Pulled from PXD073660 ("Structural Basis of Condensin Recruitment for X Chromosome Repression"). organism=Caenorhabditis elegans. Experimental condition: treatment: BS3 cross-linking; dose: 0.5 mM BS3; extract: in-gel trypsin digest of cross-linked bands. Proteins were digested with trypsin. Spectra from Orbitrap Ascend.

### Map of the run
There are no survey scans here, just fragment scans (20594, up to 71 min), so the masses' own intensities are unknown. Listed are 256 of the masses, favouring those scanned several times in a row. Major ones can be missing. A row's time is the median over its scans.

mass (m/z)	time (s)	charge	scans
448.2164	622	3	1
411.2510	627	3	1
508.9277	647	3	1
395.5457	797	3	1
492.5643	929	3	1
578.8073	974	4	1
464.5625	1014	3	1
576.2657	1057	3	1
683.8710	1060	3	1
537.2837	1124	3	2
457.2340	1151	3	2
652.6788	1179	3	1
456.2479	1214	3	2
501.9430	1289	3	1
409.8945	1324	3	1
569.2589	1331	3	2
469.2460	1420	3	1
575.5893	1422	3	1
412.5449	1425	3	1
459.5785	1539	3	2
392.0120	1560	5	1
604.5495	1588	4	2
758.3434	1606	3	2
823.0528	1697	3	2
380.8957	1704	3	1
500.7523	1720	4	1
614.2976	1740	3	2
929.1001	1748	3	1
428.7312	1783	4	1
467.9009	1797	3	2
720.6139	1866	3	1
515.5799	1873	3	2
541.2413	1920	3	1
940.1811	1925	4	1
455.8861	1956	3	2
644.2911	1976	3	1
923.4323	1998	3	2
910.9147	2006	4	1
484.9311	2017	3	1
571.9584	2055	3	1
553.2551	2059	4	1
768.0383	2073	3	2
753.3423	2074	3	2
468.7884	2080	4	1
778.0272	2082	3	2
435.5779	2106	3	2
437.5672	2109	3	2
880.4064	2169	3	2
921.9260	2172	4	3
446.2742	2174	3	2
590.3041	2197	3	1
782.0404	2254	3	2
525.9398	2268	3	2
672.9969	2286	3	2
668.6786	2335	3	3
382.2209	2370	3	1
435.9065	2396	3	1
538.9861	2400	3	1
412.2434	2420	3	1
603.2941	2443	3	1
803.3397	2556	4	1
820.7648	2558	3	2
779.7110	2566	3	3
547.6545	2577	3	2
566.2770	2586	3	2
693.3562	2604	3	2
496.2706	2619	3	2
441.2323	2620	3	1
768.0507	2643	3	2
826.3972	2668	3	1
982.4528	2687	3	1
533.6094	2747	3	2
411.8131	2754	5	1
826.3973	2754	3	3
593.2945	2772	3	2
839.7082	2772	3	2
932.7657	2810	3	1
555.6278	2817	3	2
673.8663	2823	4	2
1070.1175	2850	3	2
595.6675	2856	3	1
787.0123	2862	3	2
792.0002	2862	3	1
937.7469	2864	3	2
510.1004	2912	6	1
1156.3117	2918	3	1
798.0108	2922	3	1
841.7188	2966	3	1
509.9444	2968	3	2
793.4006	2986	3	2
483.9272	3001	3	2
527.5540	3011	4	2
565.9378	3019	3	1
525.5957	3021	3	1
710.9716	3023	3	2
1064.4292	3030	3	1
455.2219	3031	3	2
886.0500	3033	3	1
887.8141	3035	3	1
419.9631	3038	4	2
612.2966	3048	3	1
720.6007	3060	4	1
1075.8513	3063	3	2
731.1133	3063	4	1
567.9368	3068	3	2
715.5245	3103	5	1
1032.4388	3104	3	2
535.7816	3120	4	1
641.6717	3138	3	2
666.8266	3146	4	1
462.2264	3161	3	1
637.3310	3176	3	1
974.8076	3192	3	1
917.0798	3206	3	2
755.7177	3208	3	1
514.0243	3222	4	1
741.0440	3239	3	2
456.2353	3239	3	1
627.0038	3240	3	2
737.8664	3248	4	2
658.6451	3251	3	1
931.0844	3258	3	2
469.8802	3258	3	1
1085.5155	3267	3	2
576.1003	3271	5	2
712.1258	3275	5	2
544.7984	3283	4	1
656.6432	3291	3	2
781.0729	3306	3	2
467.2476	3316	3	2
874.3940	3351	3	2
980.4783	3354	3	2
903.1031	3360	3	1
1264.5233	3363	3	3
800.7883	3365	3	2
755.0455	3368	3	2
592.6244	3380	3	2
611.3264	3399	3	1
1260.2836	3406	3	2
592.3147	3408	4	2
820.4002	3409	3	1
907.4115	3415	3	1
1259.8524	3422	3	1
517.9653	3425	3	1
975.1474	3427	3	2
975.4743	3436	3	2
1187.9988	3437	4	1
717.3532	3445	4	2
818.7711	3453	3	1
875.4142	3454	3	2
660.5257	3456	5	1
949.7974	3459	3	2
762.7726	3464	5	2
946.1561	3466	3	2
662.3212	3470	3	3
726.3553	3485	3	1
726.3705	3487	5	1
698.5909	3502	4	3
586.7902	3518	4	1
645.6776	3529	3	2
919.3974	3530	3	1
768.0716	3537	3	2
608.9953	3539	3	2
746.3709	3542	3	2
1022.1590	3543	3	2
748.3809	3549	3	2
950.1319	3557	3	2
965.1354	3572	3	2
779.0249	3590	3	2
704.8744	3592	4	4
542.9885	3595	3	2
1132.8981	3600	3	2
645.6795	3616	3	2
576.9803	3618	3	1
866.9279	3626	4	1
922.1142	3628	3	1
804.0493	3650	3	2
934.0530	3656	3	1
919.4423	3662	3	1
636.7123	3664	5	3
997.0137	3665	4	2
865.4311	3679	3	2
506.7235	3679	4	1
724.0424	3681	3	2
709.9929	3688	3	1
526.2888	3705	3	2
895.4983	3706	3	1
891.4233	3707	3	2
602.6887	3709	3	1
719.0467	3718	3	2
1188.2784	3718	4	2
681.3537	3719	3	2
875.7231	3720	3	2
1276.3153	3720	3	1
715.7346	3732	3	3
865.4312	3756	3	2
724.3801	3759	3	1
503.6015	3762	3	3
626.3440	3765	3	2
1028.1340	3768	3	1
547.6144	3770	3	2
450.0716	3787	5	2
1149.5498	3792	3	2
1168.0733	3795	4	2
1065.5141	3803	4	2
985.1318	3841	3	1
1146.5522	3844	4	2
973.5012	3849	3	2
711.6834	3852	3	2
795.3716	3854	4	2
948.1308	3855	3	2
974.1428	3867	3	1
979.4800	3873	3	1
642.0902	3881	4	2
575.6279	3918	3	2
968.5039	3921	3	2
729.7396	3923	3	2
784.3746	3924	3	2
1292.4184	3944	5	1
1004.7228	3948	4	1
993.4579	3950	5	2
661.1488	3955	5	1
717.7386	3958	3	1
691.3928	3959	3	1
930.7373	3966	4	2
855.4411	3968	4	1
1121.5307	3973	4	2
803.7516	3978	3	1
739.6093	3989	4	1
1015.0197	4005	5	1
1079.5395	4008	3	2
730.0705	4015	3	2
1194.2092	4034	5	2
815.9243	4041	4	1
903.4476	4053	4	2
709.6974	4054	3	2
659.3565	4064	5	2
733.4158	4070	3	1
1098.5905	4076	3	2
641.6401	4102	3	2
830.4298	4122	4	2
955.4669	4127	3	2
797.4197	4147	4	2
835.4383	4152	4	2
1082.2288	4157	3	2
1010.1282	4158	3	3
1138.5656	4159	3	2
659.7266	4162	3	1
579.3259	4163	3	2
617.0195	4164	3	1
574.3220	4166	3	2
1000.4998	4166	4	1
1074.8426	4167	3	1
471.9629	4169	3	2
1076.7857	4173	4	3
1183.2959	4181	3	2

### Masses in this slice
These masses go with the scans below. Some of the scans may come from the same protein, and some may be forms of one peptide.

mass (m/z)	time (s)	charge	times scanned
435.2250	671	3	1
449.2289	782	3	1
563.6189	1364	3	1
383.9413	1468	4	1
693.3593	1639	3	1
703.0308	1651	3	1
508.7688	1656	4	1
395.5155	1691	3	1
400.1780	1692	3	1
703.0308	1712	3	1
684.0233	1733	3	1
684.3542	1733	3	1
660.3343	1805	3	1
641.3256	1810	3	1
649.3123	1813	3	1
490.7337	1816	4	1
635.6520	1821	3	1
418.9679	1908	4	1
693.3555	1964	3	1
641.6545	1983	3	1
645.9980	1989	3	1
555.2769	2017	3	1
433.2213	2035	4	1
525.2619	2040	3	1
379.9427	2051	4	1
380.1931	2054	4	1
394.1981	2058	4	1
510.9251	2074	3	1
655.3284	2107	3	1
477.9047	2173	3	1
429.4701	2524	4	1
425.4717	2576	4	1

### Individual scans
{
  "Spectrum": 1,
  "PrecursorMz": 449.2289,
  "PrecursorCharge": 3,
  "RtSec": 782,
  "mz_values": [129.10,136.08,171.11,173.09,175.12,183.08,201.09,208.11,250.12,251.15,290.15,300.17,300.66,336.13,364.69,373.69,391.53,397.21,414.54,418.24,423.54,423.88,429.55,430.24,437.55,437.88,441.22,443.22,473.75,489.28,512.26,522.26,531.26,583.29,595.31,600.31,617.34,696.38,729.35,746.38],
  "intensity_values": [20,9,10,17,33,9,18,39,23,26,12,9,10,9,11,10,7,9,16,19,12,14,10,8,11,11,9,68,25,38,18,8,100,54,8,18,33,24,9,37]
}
Assignment: (+42.01)-NKDSIEQAKDR
Reliability: leaning, 80%
Peak identities:
mz,ion
175.12,y1
290.15,y2
300.17,y5-18^2
364.69,y6-18^2
373.69,y6^2
397.21,y10^3
418.24,y3
430.24,y7^2
443.22,precursor-18^3
473.75,y8^2
489.28,y4
522.26,y9-18^2
531.26,y9^2
595.31,y10^2
617.34,y5
729.35,b6
746.38,y6

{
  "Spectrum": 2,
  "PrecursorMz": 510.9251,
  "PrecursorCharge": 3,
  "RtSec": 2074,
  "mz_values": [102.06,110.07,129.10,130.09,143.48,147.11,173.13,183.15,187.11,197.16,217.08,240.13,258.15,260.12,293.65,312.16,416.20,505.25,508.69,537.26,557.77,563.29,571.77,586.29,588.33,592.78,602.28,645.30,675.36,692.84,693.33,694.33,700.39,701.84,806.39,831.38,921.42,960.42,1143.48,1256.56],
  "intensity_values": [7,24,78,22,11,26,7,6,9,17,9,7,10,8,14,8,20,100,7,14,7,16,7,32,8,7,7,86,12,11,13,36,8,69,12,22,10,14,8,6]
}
Assignment: KLSELEHMC(+71.04)LEK
Reliability: leaning, 75%
Peak identities:
mz,ion
102.06,imm. E
110.07,imm. H
129.10,y1-18
130.09,y1-17
147.11,y1
217.08,internal SE
258.15,y2-18
416.20,y6^2
505.25,precursor-17^3
537.26,y8^2
571.77,b9^2
592.78,y9-18^2
645.30,y10^2
692.84,b11^2
693.33,y11-17^2
694.33,y5
700.39,b6
701.84,y11^2
831.38,y6
960.42,y7

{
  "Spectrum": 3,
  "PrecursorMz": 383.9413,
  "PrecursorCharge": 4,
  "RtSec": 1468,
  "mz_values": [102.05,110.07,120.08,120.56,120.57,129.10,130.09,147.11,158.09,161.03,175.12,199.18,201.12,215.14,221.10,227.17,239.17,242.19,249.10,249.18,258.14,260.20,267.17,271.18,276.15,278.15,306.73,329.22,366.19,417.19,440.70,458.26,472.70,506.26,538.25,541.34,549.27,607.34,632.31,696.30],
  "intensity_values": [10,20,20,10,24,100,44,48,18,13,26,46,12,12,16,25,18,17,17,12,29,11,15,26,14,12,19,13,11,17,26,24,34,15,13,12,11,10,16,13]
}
Assignment: KLSELEHM(+15.99)C(+57.02)LEK
Reliability: confident, 99%
Peak identities:
mz,ion
102.05,imm. E
110.07,imm. H
129.10,y1-18
130.09,y1-17
147.11,y1
242.19,b2
258.14,y2-18
276.15,y2
329.22,b3
417.19,y6^2
458.26,b4
472.70,y7-18^2
538.25,y8^2
549.27,y4
632.31,y5-64
696.30,y5

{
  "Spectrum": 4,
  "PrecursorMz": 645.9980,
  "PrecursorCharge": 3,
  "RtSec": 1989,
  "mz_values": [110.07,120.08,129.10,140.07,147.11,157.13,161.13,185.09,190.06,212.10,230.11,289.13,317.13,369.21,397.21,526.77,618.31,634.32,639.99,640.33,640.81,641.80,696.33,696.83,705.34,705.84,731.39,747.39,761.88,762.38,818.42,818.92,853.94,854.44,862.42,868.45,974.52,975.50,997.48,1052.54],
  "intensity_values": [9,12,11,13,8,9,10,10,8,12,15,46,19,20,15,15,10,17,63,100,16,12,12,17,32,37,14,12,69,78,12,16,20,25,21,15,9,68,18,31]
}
Assignment: QTAIIENNPSHLEQAE(+14.02)K
Reliability: tentative, 45%
Runners-up: QTAIIENNPSHLE(+14.02)QAEK - tentative, 40%
Peak identities for the first candidate:
mz,ion
110.07,imm. H
129.10,y1-18
147.11,y1
185.09,internal PS
212.10,b2-18
230.11,b2
397.21,b4-17
526.77,y9^2
618.31,y5
639.99,precursor-18^3
640.33,precursor-17^3
640.81,y11^2
696.33,y12-18^2
696.83,y12-18^2 iso1
705.34,y12^2
705.84,y12^2 iso1
731.39,y6
761.88,y13^2
762.38,y13^2 iso1
818.42,y14^2
818.92,y14^2 iso1
853.94,y15^2
854.44,y15^2 iso1
868.45,y7
1052.54,y9

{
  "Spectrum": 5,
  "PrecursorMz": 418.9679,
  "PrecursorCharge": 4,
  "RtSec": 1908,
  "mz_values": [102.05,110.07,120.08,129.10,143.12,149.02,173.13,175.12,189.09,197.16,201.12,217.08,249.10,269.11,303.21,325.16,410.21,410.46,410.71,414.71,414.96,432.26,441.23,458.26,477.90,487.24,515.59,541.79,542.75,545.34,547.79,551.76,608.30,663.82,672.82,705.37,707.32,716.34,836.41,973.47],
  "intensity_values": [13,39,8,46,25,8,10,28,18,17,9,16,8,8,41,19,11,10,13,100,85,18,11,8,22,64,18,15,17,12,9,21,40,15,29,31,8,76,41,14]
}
Against scan 3, this peptide measures about 140.11 Da heavier. Recurring here: that scan's b4. Shifted by that mass, divided by the ion's charge: scan 3's y5 to 836.41 (y6 here), y6^2 to 487.24 (y7^2 here), y8^2 to 608.30 (y9^2 here).
Assignment: KLSELEHMC(+57.02)LEKR
Reliability: confident, 99%
Peak identities:
mz,ion
102.05,imm. E
110.07,imm. H
173.13,internal LS-28
175.12,y1
189.09,internal SE-28
201.12,internal LS
217.08,internal SE
269.11,internal HM
303.21,y2
325.16,y7^3
410.71,b7-17^2
414.71,precursor-17^4
414.96,precursor-17^4 iso1
432.26,y3
441.23,b4-17
458.26,b4
477.90,y11^3
487.24,y7^2
515.59,y12^3
542.75,y8-18^2
545.34,y4
551.76,y8^2
608.30,y9^2
663.82,y10-18^2
672.82,y10^2
705.37,y5
716.34,y11^2
836.41,y6
973.47,y7

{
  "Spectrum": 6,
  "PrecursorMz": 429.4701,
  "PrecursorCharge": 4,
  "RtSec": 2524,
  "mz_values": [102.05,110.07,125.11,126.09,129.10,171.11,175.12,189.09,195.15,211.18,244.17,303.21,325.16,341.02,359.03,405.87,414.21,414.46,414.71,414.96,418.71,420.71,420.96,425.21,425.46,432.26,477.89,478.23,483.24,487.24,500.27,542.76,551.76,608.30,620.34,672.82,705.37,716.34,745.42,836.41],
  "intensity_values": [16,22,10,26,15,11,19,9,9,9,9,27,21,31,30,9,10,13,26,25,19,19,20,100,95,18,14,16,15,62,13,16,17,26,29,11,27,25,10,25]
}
Compared with scan 5, this peptide measures about 42.01 Da heavier. Recurring here: scan 5's y6, y7^2, y7^3, y8^2, y9^2, y10^2, y11^2 and y11^3. Moved by the same mass: scan 5's b4 to 500.27.
Assignment: (+42.01)-KLSELEHMC(+57.02)LEKR
Reliability: fairly confident, 85%
Peak identities:
mz,ion
102.05,imm. E
110.07,imm. H
171.11,b1
175.12,y1
303.21,y2
325.16,y7^3
405.87,y9^3
418.71,y6^2
425.21,precursor-17^4
425.46,precursor-17^4 iso1
432.26,y3
477.89,y11^3
478.23,y7-18^2
483.24,b4-17
487.24,y7^2
500.27,b4
542.76,y8-18^2
551.76,y8^2
608.30,y9^2
672.82,y10^2
705.37,y5
716.34,y11^2
836.41,y6

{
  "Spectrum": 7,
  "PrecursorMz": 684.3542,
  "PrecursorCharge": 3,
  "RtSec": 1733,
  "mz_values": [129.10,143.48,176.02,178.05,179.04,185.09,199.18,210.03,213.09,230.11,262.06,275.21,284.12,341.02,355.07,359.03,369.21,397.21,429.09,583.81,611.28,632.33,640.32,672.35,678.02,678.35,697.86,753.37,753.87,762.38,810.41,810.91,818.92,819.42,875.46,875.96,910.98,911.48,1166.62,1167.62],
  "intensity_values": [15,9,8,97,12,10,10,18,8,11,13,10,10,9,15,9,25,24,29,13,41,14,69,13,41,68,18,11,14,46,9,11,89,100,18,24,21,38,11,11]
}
Assignment: QTAIIENNPSHLEQAEKK at M+1
Reliability: tentative, 60%
Runners-up: Q(+0.98)TAIIENNPSHLEQAEKK - doubtful, 30%
Peak identities for the first candidate:
mz,ion
129.10,y1-18
185.09,internal PS
213.09,b2-17
230.11,b2
275.21,y2
284.12,b3-17
397.21,b4-17
583.81,y10^2
678.02,precursor-18^3
678.35,precursor-17^3
697.86,y12^2
753.37,b7-17
753.87,y13-17^2
762.38,y13^2
810.41,y14-17^2
810.91,y14-17^2 iso1
818.92,y14^2
819.42,y14^2 iso1
875.46,y15^2
875.96,y15^2 iso1
910.98,y16^2
911.48,y16^2 iso1
1166.62,y10
1167.62,y10 iso1

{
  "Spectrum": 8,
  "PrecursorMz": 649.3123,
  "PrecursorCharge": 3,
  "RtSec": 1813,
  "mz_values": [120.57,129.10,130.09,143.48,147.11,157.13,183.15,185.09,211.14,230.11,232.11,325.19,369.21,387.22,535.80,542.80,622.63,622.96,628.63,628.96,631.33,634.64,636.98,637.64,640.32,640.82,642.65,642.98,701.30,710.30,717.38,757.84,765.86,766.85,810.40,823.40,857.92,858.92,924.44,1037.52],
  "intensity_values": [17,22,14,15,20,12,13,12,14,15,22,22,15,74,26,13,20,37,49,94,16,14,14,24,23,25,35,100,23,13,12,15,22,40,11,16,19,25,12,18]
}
Assignment: QTAIIENNPSHLEQAEK with an aluminium ion in place of three protons (+23.958 Da) (unlocalised)
Reliability: tentative, 40%
Peak identities:
mz,ion
129.10,y1-18
130.09,y1-17
147.11,y1
230.11,b2
701.30,y12-18^2
710.30,y12^2
757.84,y13-18^2
766.85,y13^2
823.40,y14^2
858.92,y15^2

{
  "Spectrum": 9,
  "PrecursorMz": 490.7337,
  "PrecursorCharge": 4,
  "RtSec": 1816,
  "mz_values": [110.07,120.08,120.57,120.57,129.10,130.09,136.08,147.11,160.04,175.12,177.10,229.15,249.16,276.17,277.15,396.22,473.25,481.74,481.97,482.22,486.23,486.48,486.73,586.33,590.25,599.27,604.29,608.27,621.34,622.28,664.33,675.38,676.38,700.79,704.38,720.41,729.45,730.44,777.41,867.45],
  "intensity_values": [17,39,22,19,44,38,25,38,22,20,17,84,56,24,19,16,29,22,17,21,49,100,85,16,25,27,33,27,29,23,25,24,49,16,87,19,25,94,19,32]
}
Assignment: QTAIIENNPSHLEQAEK with a potassium ion in place of a proton (+37.956 Da); the site is not settled
Reliability: tentative, 40%
Peak identities:
mz,ion
110.07,imm. H
129.10,y1-18
130.09,y1-17
147.11,y1
396.22,b4-18
486.23,precursor-18^4
486.48,precursor-17^4
486.73,precursor-17^4 iso1
604.29,y5
622.28,b11^2

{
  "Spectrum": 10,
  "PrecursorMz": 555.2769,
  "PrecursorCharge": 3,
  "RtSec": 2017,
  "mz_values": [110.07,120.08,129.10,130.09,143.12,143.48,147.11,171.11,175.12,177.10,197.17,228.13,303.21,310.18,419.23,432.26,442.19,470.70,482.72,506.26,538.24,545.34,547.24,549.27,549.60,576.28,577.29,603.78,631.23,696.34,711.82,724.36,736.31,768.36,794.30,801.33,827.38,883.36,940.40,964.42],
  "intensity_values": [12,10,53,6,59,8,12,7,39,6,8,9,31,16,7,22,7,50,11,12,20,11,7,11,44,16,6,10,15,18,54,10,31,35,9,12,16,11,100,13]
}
Relative to scan 5, the neutral mass is about 9.03 Da lighter. The peaks in common include that scan's y1, y2, y3 and y4. Moved by the same mass, divided by the ion's charge: that scan's y5 to 696.34, y6 to 827.38, y7^2 to 482.72, y8^2 to 547.24, y9^2 to 603.78.
Assignment: KLSELEHMC(+47.98)LEKR
Reliability: fairly confident, 90%
Peak identities:
mz,ion
110.07,imm. H
175.12,y1
303.21,y2
419.23,b7^2
432.26,y3
482.72,y7^2
538.24,y8-18^2
545.34,y4
547.24,y8^2
549.27,precursor-18^3
549.60,precursor-17^3
603.78,y9^2
696.34,y5
711.82,y11^2
768.36,y12^2
827.38,y6

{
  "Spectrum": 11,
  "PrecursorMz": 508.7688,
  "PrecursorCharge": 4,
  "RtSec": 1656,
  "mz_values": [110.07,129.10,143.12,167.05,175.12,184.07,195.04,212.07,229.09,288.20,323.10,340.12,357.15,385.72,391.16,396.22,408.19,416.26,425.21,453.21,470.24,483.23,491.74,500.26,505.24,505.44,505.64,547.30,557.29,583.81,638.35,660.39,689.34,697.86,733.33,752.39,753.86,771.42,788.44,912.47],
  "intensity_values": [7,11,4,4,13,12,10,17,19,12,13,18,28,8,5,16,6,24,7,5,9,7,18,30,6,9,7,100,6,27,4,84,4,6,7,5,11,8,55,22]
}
Assignment: QT(-18.01)AIIENNPSHLEQAEKK
Reliability: doubtful, 15%
Runners-up: QTAIIE(-18.01)NNPSHLEQAEKK - doubtful, 10%
Peak identities for the first candidate:
mz,ion
110.07,imm. H
129.10,y1-18
396.22,b4
583.81,y10^2
638.35,b6
689.34,y12-17^2
697.86,y12^2
752.39,b7
753.86,y13-17^2

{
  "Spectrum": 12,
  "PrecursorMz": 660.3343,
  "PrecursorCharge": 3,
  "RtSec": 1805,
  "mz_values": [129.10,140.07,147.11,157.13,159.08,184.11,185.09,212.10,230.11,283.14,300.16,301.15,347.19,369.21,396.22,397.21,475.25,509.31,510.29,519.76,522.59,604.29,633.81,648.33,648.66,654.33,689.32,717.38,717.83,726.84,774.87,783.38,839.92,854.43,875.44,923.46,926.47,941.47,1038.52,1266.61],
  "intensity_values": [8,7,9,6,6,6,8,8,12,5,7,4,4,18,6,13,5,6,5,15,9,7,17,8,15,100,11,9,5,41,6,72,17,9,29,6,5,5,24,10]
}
Assignment: QTAIIE(+57.02)NNPSHLEQAEK
Reliability: fairly confident, 90%
Peak identities:
mz,ion
129.10,y1-18
147.11,y1
185.09,internal PS
212.10,b2-18
230.11,b2
283.14,b3-18
300.16,internal IE(+57.02)
301.15,b3
347.19,y3
396.22,b4-18
397.21,b4-17
475.25,y4
509.31,b5-18
510.29,b5-17
519.76,y9^2
604.29,y5
633.81,y11^2
654.33,precursor-18^3
717.38,y6
717.83,y12-18^2
726.84,y12^2
774.87,y13-17^2
783.38,y13^2
839.92,y14^2
854.43,y7
875.44,y15^2
923.46,b8-18
941.47,b8
1038.52,b9
1266.61,y11

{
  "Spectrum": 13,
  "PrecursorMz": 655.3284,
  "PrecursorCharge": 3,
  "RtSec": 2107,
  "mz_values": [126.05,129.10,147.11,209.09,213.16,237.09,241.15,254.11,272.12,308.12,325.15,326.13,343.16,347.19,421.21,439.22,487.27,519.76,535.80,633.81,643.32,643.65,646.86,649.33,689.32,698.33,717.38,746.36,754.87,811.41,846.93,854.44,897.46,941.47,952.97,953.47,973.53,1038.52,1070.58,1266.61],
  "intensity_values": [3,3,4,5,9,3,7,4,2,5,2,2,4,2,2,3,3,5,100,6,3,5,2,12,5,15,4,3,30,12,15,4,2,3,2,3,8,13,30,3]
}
Against scan 12, this peptide measures about 15.02 Da lighter. The peaks in common include scan 12's y1, y3, y6, y7, y9^2, y11 and y11^2.
Assignment: (+42.01)-QTAIIENNPSHLEQAEK
Reliability: fairly confident, 85%
Peak identities:
mz,ion
129.10,y1-18
147.11,y1
254.11,b2-18
272.12,b2
325.15,b3-18
326.13,b3-17
343.16,b3
347.19,y3
439.22,b4-17
519.76,y9^2
633.81,y11^2
649.33,precursor-18^3
689.32,y12-18^2
698.33,y12^2
717.38,y6
746.36,y13-17^2
754.87,y13^2
811.41,y14^2
846.93,y15^2
854.44,y7
897.46,y16^2
941.47,y8
1038.52,y9
1266.61,y11

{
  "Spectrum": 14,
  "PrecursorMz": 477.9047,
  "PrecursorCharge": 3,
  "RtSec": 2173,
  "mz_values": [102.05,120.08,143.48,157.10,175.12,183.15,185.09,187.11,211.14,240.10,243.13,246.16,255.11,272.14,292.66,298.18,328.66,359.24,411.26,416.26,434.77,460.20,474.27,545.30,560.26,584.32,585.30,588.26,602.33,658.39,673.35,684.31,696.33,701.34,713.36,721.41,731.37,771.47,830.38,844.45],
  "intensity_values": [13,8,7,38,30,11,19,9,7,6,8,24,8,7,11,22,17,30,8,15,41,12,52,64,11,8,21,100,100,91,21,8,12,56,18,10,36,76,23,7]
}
Assignment: DRMGQLEQDIAR
Reliability: confident, 99%
Peak identities:
mz,ion
102.05,imm. E
175.12,y1
243.13,internal LE
246.16,y2
255.11,b2-17
272.14,b2
292.66,y5-18^2
359.24,y3
460.20,b4
474.27,y4
560.26,a5
584.32,y5-18
585.30,y5-17
588.26,b5
602.33,y5
673.35,a6
684.31,b6-17
701.34,b6
713.36,y6-18
731.37,y6
830.38,b7
844.45,y7

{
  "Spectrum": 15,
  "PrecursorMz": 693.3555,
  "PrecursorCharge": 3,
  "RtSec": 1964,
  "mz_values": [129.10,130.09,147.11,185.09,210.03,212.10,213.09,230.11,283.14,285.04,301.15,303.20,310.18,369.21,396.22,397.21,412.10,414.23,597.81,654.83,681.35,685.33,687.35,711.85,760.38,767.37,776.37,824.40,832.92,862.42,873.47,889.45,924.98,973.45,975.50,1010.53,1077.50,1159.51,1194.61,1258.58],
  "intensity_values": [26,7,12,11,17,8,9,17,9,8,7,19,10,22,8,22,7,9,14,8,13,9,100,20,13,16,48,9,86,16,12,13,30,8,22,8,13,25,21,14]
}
Compared with scan 12, the neutral mass is about 99.06 Da heavier. Shared peaks include that scan's b2, b3 and y1. Moved by the same mass, divided by the ion's charge: scan 12's y12^2 to 776.37 (y13^2 here), y13^2 to 832.92 (y14^2 here), y14^2 to 889.45 (y15^2 here), y15^2 to 924.98 (y16^2 here).
Assignment: QTAIIENNPSHLEQAEK(+27.99)K
Reliability: fairly confident, 90%
Peak identities:
mz,ion
129.10,y1-18
130.09,y1-17
147.11,y1
185.09,internal PS
212.10,b2-18
213.09,b2-17
230.11,b2
283.14,b3-18
301.15,b3
303.20,y2
396.22,b4-18
397.21,b4-17
414.23,b4
597.81,y10^2
654.83,y11^2
687.35,precursor-18^3
711.85,y12^2
760.38,y6
767.37,y13-18^2
776.37,y13^2
824.40,y14-17^2
832.92,y14^2
873.47,y7
889.45,y15^2
924.98,y16^2
975.50,y17^2
1010.53,y8
1194.61,y10

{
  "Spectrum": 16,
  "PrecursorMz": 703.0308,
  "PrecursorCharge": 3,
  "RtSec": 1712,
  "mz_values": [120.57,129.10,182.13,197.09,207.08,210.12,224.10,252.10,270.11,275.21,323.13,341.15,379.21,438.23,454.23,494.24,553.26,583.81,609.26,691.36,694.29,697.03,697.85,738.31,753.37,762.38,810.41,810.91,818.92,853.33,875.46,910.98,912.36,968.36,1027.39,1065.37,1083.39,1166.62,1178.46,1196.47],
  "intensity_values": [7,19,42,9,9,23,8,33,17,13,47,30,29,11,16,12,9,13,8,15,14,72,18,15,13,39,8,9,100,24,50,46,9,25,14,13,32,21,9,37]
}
Assignment: no reliable match

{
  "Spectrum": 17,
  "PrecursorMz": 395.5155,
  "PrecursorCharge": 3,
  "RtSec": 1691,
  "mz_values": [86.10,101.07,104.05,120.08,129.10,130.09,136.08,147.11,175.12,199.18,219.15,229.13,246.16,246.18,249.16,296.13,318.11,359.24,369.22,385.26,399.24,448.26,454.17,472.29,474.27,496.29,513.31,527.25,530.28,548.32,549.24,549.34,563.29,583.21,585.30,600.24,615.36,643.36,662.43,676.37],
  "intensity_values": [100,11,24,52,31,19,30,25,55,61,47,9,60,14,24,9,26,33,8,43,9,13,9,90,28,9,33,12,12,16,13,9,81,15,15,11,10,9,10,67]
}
Relative to scan 14, this peptide measures about 247.17 Da lighter. Recurring here: scan 14's y1, y2, y3 and y4. Shifted by that mass: that scan's b7 to 583.21 (b5 here).
Assignment: MGQLEQDIAR + an aluminium ion in place of three protons (+23.958 Da) (site open)
Reliability: fairly confident, 90%
Peak identities:
mz,ion
86.10,imm. L/I
101.07,imm. Q
104.05,imm. M
175.12,y1
229.13,y2-17
246.16,y2
359.24,y3
474.27,y4
527.25,y9^2
583.21,b5
585.30,y5-17

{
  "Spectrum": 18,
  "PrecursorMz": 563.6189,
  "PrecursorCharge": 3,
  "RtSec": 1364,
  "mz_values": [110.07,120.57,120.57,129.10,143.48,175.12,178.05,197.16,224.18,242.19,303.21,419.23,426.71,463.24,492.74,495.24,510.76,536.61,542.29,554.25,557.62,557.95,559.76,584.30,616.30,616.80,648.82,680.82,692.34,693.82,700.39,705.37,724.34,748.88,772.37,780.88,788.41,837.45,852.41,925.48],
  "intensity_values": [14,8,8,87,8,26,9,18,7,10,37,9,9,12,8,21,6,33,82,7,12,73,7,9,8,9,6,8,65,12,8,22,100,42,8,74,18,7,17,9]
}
Compared with scan 5, this peptide measures about 15.99 Da heavier. The peaks in common include scan 5's y1, y2 and y5. Shifted by that mass, divided by the ion's charge: that scan's y6 to 852.41, y7^2 to 495.24, y8^2 to 559.76, y9^2 to 616.30, y10^2 to 680.82.
Assignment: KLSELEHM(+15.99)C(+57.02)LEKR
Reliability: confident, 99%
Peak identities:
mz,ion
110.07,imm. H
175.12,y1
224.18,b2-18
242.19,b2
303.21,y2
419.23,b7^2
426.71,y6^2
463.24,y7-64^2
492.74,b8^2
495.24,y7^2
542.29,precursor-64^3
557.62,precursor-18^3
557.95,precursor-17^3
559.76,y8^2
584.30,y9-64^2
616.30,y9^2
616.80,y9^2 iso1
648.82,y10-64^2
680.82,y10^2
692.34,y11-64^2
693.82,b11^2
700.39,b6
705.37,y5
724.34,y11^2
748.88,y12-64^2
772.37,y12-17^2
780.88,y12^2
788.41,y6-64
837.45,b7
852.41,y6

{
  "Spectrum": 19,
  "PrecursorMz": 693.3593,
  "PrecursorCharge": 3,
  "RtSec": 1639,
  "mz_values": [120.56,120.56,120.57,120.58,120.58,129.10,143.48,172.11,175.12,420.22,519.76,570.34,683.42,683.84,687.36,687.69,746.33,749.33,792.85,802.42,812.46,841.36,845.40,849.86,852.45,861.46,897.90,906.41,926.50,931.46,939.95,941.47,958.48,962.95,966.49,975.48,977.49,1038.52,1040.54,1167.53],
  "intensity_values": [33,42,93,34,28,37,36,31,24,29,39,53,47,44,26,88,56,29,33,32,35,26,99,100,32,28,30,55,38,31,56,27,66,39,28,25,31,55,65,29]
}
Compared with scan 13, this peptide measures about 114.09 Da heavier. Shared peaks include that scan's y8, y9 and y9^2.
Assignment: RQTAIIENNPSHLEQAEK
Reliability: fairly confident, 90%
Peak identities:
mz,ion
129.10,y1-18
519.76,y9^2
570.34,b5
683.42,b6
687.36,precursor-18^3
687.69,precursor-17^3
802.42,b14^2
812.46,b7
926.50,b8
941.47,y8
966.49,b17^2
1038.52,y9
1040.54,b9

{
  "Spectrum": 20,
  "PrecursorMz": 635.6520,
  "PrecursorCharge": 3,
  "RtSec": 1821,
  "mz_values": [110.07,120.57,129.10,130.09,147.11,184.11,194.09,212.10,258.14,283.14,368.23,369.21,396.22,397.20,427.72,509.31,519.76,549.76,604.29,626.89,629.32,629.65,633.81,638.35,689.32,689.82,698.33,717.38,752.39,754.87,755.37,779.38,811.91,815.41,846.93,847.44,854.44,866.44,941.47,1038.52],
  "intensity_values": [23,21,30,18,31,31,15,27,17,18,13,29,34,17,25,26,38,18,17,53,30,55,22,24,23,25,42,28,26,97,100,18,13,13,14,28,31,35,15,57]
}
Compared with scan 12, the neutral mass is about 74.05 Da lighter. Recurring here: scan 12's y1, y5, y6, y7, y9^2 and y11^2.
Assignment: (-17.03)-QTAIIENNPSHLEQAEK
Reliability: confident, 99%
Peak identities:
mz,ion
110.07,imm. H
129.10,y1-18
130.09,y1-17
147.11,y1
184.11,internal NP-28
212.10,internal NP
258.14,y2-18
369.21,a4
397.20,b4
427.72,y7^2
519.76,y9^2
604.29,y5
629.65,precursor-18^3
633.81,y11^2
689.32,y12-18^2
689.82,y12-17^2
698.33,y12^2
717.38,y6
754.87,y13^2
755.37,y13^2 iso1
846.93,y15^2
847.44,y15^2 iso1
854.44,y7
941.47,y8
1038.52,y9

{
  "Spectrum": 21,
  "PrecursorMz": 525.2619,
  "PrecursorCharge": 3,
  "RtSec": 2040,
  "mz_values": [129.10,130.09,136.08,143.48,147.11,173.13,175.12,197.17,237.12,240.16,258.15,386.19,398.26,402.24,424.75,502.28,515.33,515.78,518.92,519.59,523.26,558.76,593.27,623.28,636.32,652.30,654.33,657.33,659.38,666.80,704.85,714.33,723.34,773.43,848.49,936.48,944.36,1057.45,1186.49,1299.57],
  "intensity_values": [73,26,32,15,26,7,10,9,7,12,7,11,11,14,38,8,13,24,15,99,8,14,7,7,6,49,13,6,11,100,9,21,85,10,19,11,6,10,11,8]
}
Assignment: KLSELEH(+57.02)MC(+57.02)LEK
Reliability: tentative, 45%
Runners-up: KLSELE(+57.02)HMC(+57.02)LEK - doubtful, 15%; KLSELEHM(+57.02)C(+57.02)LEK - doubtful, 15%
Peak identities for the first candidate:
mz,ion
129.10,y1-18
130.09,y1-17
147.11,y1
258.15,y2-18
519.59,precursor-17^3
558.76,y8^2
593.27,b9^2
623.28,y9^2
666.80,y10^2
714.33,b11^2
723.34,y11^2

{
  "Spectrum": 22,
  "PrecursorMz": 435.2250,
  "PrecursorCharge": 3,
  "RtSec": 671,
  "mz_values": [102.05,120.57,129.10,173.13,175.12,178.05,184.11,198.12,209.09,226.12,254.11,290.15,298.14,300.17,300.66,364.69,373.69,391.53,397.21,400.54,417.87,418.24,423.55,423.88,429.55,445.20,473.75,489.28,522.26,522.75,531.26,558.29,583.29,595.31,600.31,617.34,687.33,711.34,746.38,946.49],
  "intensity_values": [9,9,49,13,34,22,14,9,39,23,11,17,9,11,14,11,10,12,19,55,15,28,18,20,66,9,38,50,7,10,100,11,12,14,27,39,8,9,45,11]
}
Assignment: NKDSIEQAKDR
Reliability: confident, 99%
Peak identities:
mz,ion
102.05,imm. E
175.12,y1
226.12,b2-17
290.15,y2
300.17,y5-18^2
300.66,y5-17^2
364.69,y6-18^2
373.69,y6^2
397.21,y10^3
418.24,y3
429.55,precursor-17^3
445.20,b4
473.75,y8^2
489.28,y4
522.26,y9-18^2
522.75,y9-17^2
531.26,y9^2
558.29,b5
595.31,y10^2
600.31,y5-17
617.34,y5
687.33,b6
746.38,y6
946.49,y8

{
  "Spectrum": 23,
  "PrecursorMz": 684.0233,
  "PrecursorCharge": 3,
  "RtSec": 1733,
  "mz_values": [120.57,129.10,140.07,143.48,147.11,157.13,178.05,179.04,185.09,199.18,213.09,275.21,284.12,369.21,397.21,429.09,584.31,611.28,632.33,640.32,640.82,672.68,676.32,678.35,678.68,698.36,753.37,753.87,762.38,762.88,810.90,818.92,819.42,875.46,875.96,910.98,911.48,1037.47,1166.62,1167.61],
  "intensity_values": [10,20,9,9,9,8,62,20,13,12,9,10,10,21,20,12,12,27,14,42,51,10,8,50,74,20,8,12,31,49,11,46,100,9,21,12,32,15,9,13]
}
Against scan 15, the neutral mass is about 28.00 Da lighter. Recurring here: scan 15's y1. Moved by the same mass, divided by the ion's charge: that scan's y2 to 275.21, y10 to 1166.62, y13^2 to 762.38, y14^2 to 818.92, y15^2 to 875.46.
Assignment: QTAIIENNPSHLEQAEKK
Reliability: fairly confident, 90%
Peak identities:
mz,ion
129.10,y1-18
147.11,y1
213.09,b2-17
275.21,y2
284.12,b3-17
397.21,b4-17
632.33,y11-17^2
678.35,precursor-17^3
678.68,precursor-17^3 iso1
753.37,b7-17
753.87,y13-17^2
762.38,y13^2
762.88,y13^2 iso1
818.92,y14^2
875.46,y15^2
910.98,y16^2
1166.62,y10

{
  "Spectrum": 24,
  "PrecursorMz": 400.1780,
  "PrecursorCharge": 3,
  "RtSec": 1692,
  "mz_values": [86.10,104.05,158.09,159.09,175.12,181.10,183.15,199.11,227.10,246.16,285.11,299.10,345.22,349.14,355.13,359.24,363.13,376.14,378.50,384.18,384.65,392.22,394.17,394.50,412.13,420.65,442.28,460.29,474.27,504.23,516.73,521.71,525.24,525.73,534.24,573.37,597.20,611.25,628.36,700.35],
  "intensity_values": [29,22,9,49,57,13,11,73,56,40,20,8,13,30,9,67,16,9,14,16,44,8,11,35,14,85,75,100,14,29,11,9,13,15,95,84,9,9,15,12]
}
Compared with scan 17, the neutral mass is about 13.99 Da heavier. Recurring here: scan 17's y1, y2, y3 and y4. Moved by the same mass, divided by the ion's charge: that scan's b5 to 597.20, y9^2 to 534.24.
Assignment: MGQLEQDIAR with a calcium ion in place of two protons (+37.947 Da) (unlocalised)
Reliability: fairly confident, 90%
Peak identities:
mz,ion
86.10,imm. L/I
104.05,imm. M
158.09,y1-17
175.12,y1
246.16,y2
359.24,y3
394.17,precursor-18^3
394.50,precursor-17^3
474.27,y4
525.24,y9-18^2
525.73,y9-17^2
534.24,y9^2
597.20,b5

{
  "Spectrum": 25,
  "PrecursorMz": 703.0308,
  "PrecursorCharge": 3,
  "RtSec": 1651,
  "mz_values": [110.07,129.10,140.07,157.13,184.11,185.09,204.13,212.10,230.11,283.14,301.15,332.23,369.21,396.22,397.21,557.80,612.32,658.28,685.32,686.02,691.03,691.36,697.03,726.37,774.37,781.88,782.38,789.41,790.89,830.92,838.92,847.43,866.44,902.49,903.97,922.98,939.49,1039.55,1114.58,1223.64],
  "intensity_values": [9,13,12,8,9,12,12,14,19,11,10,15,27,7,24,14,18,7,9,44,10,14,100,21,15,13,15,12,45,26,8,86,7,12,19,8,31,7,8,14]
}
Relative to scan 23, this peptide measures about 57.02 Da heavier. Moved by the same mass, divided by the ion's charge: that scan's y2 to 332.23, y10 to 1223.64, y13^2 to 790.89, y14^2 to 847.43, y15^2 to 903.97.
Assignment: QTAIIENNPSHLEQAEK(+57.02)K
Reliability: leaning, 65%
Runners-up: QTAIIENNPSHLEQAEKK(+57.02) - doubtful, 5%
Peak identities for the first candidate:
mz,ion
110.07,imm. H
129.10,y1-18
185.09,internal PS
212.10,b2-18
230.11,b2
283.14,b3-18
301.15,b3
332.23,y2
396.22,b4-18
397.21,b4-17
612.32,y10^2
697.03,precursor-18^3
726.37,y12^2
781.88,y13-18^2
782.38,y13-18^2 iso1
789.41,y6
790.89,y13^2
838.92,y14-17^2
847.43,y14^2
866.44,b8-18
902.49,y7
903.97,y15^2
939.49,y16^2
1039.55,y8
1223.64,y10

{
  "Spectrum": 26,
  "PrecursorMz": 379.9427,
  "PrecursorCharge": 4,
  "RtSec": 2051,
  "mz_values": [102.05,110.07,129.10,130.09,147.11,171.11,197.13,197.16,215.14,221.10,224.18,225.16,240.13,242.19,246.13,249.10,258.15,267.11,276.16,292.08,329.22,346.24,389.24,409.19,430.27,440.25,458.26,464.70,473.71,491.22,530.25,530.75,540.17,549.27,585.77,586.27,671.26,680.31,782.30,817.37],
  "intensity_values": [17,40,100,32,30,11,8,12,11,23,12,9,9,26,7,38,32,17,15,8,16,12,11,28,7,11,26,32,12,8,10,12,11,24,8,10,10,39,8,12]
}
Compared with scan 3, the neutral mass is about 15.99 Da lighter. The peaks in common include that scan's b2, b3, b4, y1, y2 and y4. Shifted by that mass, divided by the ion's charge: scan 3's y5 to 680.31, y6^2 to 409.19, y8^2 to 530.25.
Assignment: KLSELEHMC(+57.02)LEK
Reliability: confident, 99%
Peak identities:
mz,ion
102.05,imm. E
110.07,imm. H
129.10,y1-18
130.09,y1-17
147.11,y1
224.18,b2-18
225.16,b2-17
242.19,b2
249.10,internal EH-18
258.15,y2-18
267.11,internal EH
276.16,y2
292.08,internal MC(+57.02)
329.22,b3
389.24,y3
409.19,y6^2
430.27,a4
440.25,b4-18
458.26,b4
464.70,y7-18^2
473.71,y7^2
530.25,y8^2
530.75,y8^2 iso1
549.27,y4
585.77,y9-18^2
586.27,y9-18^2 iso1
680.31,y5
817.37,y6

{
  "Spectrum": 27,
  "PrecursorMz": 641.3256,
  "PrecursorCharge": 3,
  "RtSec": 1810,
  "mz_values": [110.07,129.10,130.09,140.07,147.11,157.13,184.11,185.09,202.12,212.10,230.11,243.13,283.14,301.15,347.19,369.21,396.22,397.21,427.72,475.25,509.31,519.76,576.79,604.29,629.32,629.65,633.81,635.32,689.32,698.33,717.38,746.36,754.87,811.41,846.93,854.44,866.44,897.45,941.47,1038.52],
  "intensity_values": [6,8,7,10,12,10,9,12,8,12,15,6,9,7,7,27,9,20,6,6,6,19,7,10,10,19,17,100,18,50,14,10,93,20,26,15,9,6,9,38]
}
Compared with scan 12, the neutral mass is about 57.03 Da lighter. The peaks in common include scan 12's y1, y3, y4, y5, y6, y7, y9^2 and y11^2. Moved by the same mass, divided by the ion's charge: scan 12's y12^2 to 698.33, y13^2 to 754.87, y14^2 to 811.41, y15^2 to 846.93.
Assignment: QTAIIENNPSHLEQAEK
Reliability: confident, 99%
Peak identities:
mz,ion
110.07,imm. H
129.10,y1-18
130.09,y1-17
147.11,y1
185.09,internal PS
202.12,a2
212.10,b2-18
230.11,b2
243.13,internal IE
283.14,b3-18
301.15,b3
347.19,y3
396.22,b4-18
397.21,b4-17
427.72,y7^2
475.25,y4
509.31,b5-18
519.76,y9^2
576.79,y10^2
604.29,y5
633.81,y11^2
635.32,precursor-18^3
689.32,y12-18^2
698.33,y12^2
717.38,y6
746.36,y13-17^2
754.87,y13^2
811.41,y14^2
846.93,y15^2
854.44,y7
866.44,b8-18
897.45,y16^2
941.47,y8
1038.52,y9

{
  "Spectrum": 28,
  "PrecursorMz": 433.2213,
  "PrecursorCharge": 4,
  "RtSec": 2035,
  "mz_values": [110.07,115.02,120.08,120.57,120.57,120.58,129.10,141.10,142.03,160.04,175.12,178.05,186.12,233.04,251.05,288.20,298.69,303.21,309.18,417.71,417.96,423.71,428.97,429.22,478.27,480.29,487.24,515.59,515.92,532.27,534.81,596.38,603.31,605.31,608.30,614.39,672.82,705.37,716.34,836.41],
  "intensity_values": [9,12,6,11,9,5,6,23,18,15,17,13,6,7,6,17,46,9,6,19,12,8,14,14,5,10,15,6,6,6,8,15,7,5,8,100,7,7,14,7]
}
Relative to scan 5, this peptide measures about 57.01 Da heavier. The peaks in common include scan 5's y2, y5, y6, y7^2, y9^2, y10^2, y11^2 and y12^3.
Assignment: K(+57.02)LSELEHMC(+57.02)LEKR
Reliability: tentative, 60%
Runners-up: (+57.02)-KLSELEHMC(+57.02)LEKR - doubtful, 30%
Peak identities for the first candidate:
mz,ion
110.07,imm. H
141.10,b2-18^2
175.12,y1
303.21,y2
428.97,precursor-17^4
429.22,precursor-17^4 iso1
487.24,y7^2
515.59,y12^3
515.92,y12^3 iso1
608.30,y9^2
672.82,y10^2
705.37,y5
716.34,y11^2
836.41,y6

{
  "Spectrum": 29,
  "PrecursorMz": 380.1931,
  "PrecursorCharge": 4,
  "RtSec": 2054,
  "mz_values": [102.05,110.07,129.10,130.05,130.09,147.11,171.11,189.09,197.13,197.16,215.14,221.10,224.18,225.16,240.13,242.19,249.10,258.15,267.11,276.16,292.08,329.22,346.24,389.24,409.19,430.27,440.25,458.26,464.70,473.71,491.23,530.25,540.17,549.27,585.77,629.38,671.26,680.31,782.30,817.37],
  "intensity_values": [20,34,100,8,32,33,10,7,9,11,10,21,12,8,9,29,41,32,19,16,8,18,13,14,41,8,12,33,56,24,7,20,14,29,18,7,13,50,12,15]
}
Assignment: KLSELEHMC(+57.02)LEK at M+1
Reliability: confident, 99%
Peak identities:
mz,ion
102.05,imm. E
110.07,imm. H
129.10,y1-18
130.09,y1-17
147.11,y1
224.18,b2-18
225.16,b2-17
242.19,b2
249.10,internal EH-18
258.15,y2-18
267.11,internal EH
276.16,y2
292.08,internal MC(+57.02)
329.22,b3
389.24,y3
409.19,y6^2
430.27,a4
440.25,b4-18
458.26,b4
464.70,y7-18^2
473.71,y7^2
530.25,y8^2
549.27,y4
585.77,y9-18^2
680.31,y5
817.37,y6

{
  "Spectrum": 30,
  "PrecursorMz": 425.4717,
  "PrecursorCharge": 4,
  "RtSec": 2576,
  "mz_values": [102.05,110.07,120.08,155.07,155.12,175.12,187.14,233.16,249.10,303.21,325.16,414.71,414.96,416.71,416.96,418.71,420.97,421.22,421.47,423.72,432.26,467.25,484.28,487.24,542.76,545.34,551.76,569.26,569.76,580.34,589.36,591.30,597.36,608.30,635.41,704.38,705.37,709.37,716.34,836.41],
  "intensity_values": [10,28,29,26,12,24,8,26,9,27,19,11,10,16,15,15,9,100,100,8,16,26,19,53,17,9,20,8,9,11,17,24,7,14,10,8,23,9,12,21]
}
Against scan 5, the neutral mass is about 26.02 Da heavier. The peaks in common include scan 5's y4, y5, y6, y7^2, y7^3, y8^2, y9^2 and y11^2. Moved by the same mass: that scan's b4 to 484.28.
Assignment: (+26.02)-KLSELEHMC(+57.02)LEKR
Reliability: fairly confident, 90%
Peak identities:
mz,ion
102.05,imm. E
110.07,imm. H
155.12,b1
175.12,y1
303.21,y2
325.16,y7^3
418.71,y6^2
420.97,precursor-18^4
421.22,precursor-17^4
421.47,precursor-17^4 iso1
423.72,b7-17^2
432.26,y3
467.25,b4-17
484.28,b4
487.24,y7^2
542.76,y8-18^2
545.34,y4
551.76,y8^2
569.26,b9-17^2
569.76,b9-17^2 iso1
580.34,b5-17
597.36,b5
608.30,y9^2
705.37,y5
709.37,b6-17
716.34,y11^2
836.41,y6

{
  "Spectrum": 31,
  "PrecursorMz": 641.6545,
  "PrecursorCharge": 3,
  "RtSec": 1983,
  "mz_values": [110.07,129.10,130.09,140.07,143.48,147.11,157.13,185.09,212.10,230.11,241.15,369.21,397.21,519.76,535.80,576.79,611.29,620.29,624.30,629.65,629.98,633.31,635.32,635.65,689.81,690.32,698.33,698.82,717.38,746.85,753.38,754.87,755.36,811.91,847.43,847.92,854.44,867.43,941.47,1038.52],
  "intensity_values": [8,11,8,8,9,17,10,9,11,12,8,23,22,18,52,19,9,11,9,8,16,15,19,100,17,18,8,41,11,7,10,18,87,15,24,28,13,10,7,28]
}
Compared with scan 27, the neutral mass is about 0.99 Da heavier. Shared peaks include that scan's b2, y1, y6, y7, y8, y9, y9^2 and y10^2. Moved by the same mass, divided by the ion's charge: that scan's y12^2 to 698.82, y13^2 to 755.36, y14^2 to 811.91, y15^2 to 847.43.
Assignment: QTAIIEN(+0.98)NPSHLEQAEK
Reliability: fairly confident, 90%
Runners-up: QTAIIENN(+0.98)PSHLEQAEK - doubtful, 10%
Peak identities for the first candidate:
mz,ion
110.07,imm. H
129.10,y1-18
130.09,y1-17
147.11,y1
185.09,internal PS
212.10,b2-18
230.11,b2
397.21,b4-17
519.76,y9^2
576.79,y10^2
635.65,precursor-18^3
689.81,y12-18^2
690.32,y12-18^2 iso1
698.82,y12^2
717.38,y6
746.85,y13-17^2
753.38,b7-18
755.36,y13^2
811.91,y14^2
847.43,y15^2
847.92,y15^2 iso1
854.44,y7
867.43,b8-18
941.47,y8
1038.52,y9

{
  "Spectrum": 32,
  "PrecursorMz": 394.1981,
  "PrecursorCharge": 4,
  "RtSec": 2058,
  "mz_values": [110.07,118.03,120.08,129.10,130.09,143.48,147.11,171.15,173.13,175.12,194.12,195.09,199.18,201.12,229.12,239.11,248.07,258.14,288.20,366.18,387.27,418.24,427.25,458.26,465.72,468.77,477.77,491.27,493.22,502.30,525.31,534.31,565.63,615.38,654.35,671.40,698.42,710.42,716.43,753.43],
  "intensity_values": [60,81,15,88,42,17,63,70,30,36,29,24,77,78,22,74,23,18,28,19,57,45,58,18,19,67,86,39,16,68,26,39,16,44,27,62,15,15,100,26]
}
Assignment: not identified

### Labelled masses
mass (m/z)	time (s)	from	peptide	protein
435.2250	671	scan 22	NKDSIEQAKDR	dpy-27
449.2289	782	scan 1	(+42.01)-NKDSIEQAKDR (uncertain)	dpy-27, if the peptide is right
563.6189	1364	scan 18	KLSELEHM(+15.99)C(+57.02)LEKR	dpy-27
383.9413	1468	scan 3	KLSELEHM(+15.99)C(+57.02)LEK	dpy-27
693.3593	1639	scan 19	RQTAIIENNPSHLEQAEK	dpy-27
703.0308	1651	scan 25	QTAIIENNPSHLEQAEK(+57.02)K (uncertain)	dpy-27, if the peptide is right
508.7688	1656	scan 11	QT(-18.01)AIIENNPSHLEQAEKK (only a guess)	dpy-27, if the peptide is right
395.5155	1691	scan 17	MGQLEQDIAR with an aluminium ion in place of three protons (+23.958 Da); the site is not settled	dpy-27
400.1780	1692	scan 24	MGQLEQDIAR, carrying a calcium ion in place of two protons (+37.947 Da) at an undetermined site	dpy-27
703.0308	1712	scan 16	unknown	-
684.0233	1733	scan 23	QTAIIENNPSHLEQAEKK	dpy-27
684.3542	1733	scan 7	QTAIIENNPSHLEQAEKK at M+1 (uncertain)	dpy-27
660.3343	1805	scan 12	QTAIIE(+57.02)NNPSHLEQAEK	dpy-27
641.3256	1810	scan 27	QTAIIENNPSHLEQAEK	dpy-27
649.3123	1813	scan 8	QTAIIENNPSHLEQAEK, carrying an aluminium ion in place of three protons (+23.958 Da) at an undetermined site (only a guess)	dpy-27, if the peptide is right
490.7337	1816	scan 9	QTAIIENNPSHLEQAEK and a potassium ion in place of a proton (+37.956 Da), position not fixed by the fragments (only a guess)	dpy-27, if the peptide is right
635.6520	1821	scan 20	(-17.03)-QTAIIENNPSHLEQAEK	dpy-27
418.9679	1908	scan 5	KLSELEHMC(+57.02)LEKR	dpy-27
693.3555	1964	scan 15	QTAIIENNPSHLEQAEK(+27.99)K	dpy-27
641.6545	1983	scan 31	QTAIIEN(+0.98)NPSHLEQAEK (site uncertain)	dpy-27
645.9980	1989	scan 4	QTAIIENNPSHLEQAE(+14.02)K (site uncertain)	dpy-27
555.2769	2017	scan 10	KLSELEHMC(+47.98)LEKR	dpy-27
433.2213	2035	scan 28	K(+57.02)LSELEHMC(+57.02)LEKR (site uncertain)	dpy-27
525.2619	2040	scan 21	KLSELEH(+57.02)MC(+57.02)LEK (only a guess)	dpy-27, if the peptide is right
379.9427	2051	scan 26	KLSELEHMC(+57.02)LEK	dpy-27
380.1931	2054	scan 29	KLSELEHMC(+57.02)LEK at M+1	dpy-27
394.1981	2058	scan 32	unknown	-
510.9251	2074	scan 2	KLSELEHMC(+71.04)LEK (uncertain)	dpy-27, if the peptide is right
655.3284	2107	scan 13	(+42.01)-QTAIIENNPSHLEQAEK	dpy-27
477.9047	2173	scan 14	DRMGQLEQDIAR	dpy-27
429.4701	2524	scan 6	(+42.01)-KLSELEHMC(+57.02)LEKR	dpy-27
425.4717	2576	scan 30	(+26.02)-KLSELEHMC(+57.02)LEKR	dpy-27

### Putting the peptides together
- Scans 3, 4, 5, 6, 7, 10, 12, 13, 14, 15, 17, 18, 19, 20, 22, 23, 24, 26, 27, 28, 29, 30 and 31: 8 peptides of Chromosome condensation protein dpy-27 (dpy-27, P48996). These scans cover residues 914-964 of its 1469 residues. Scans 1, 2, 8, 9, 11, 21 and 25 may belong here too.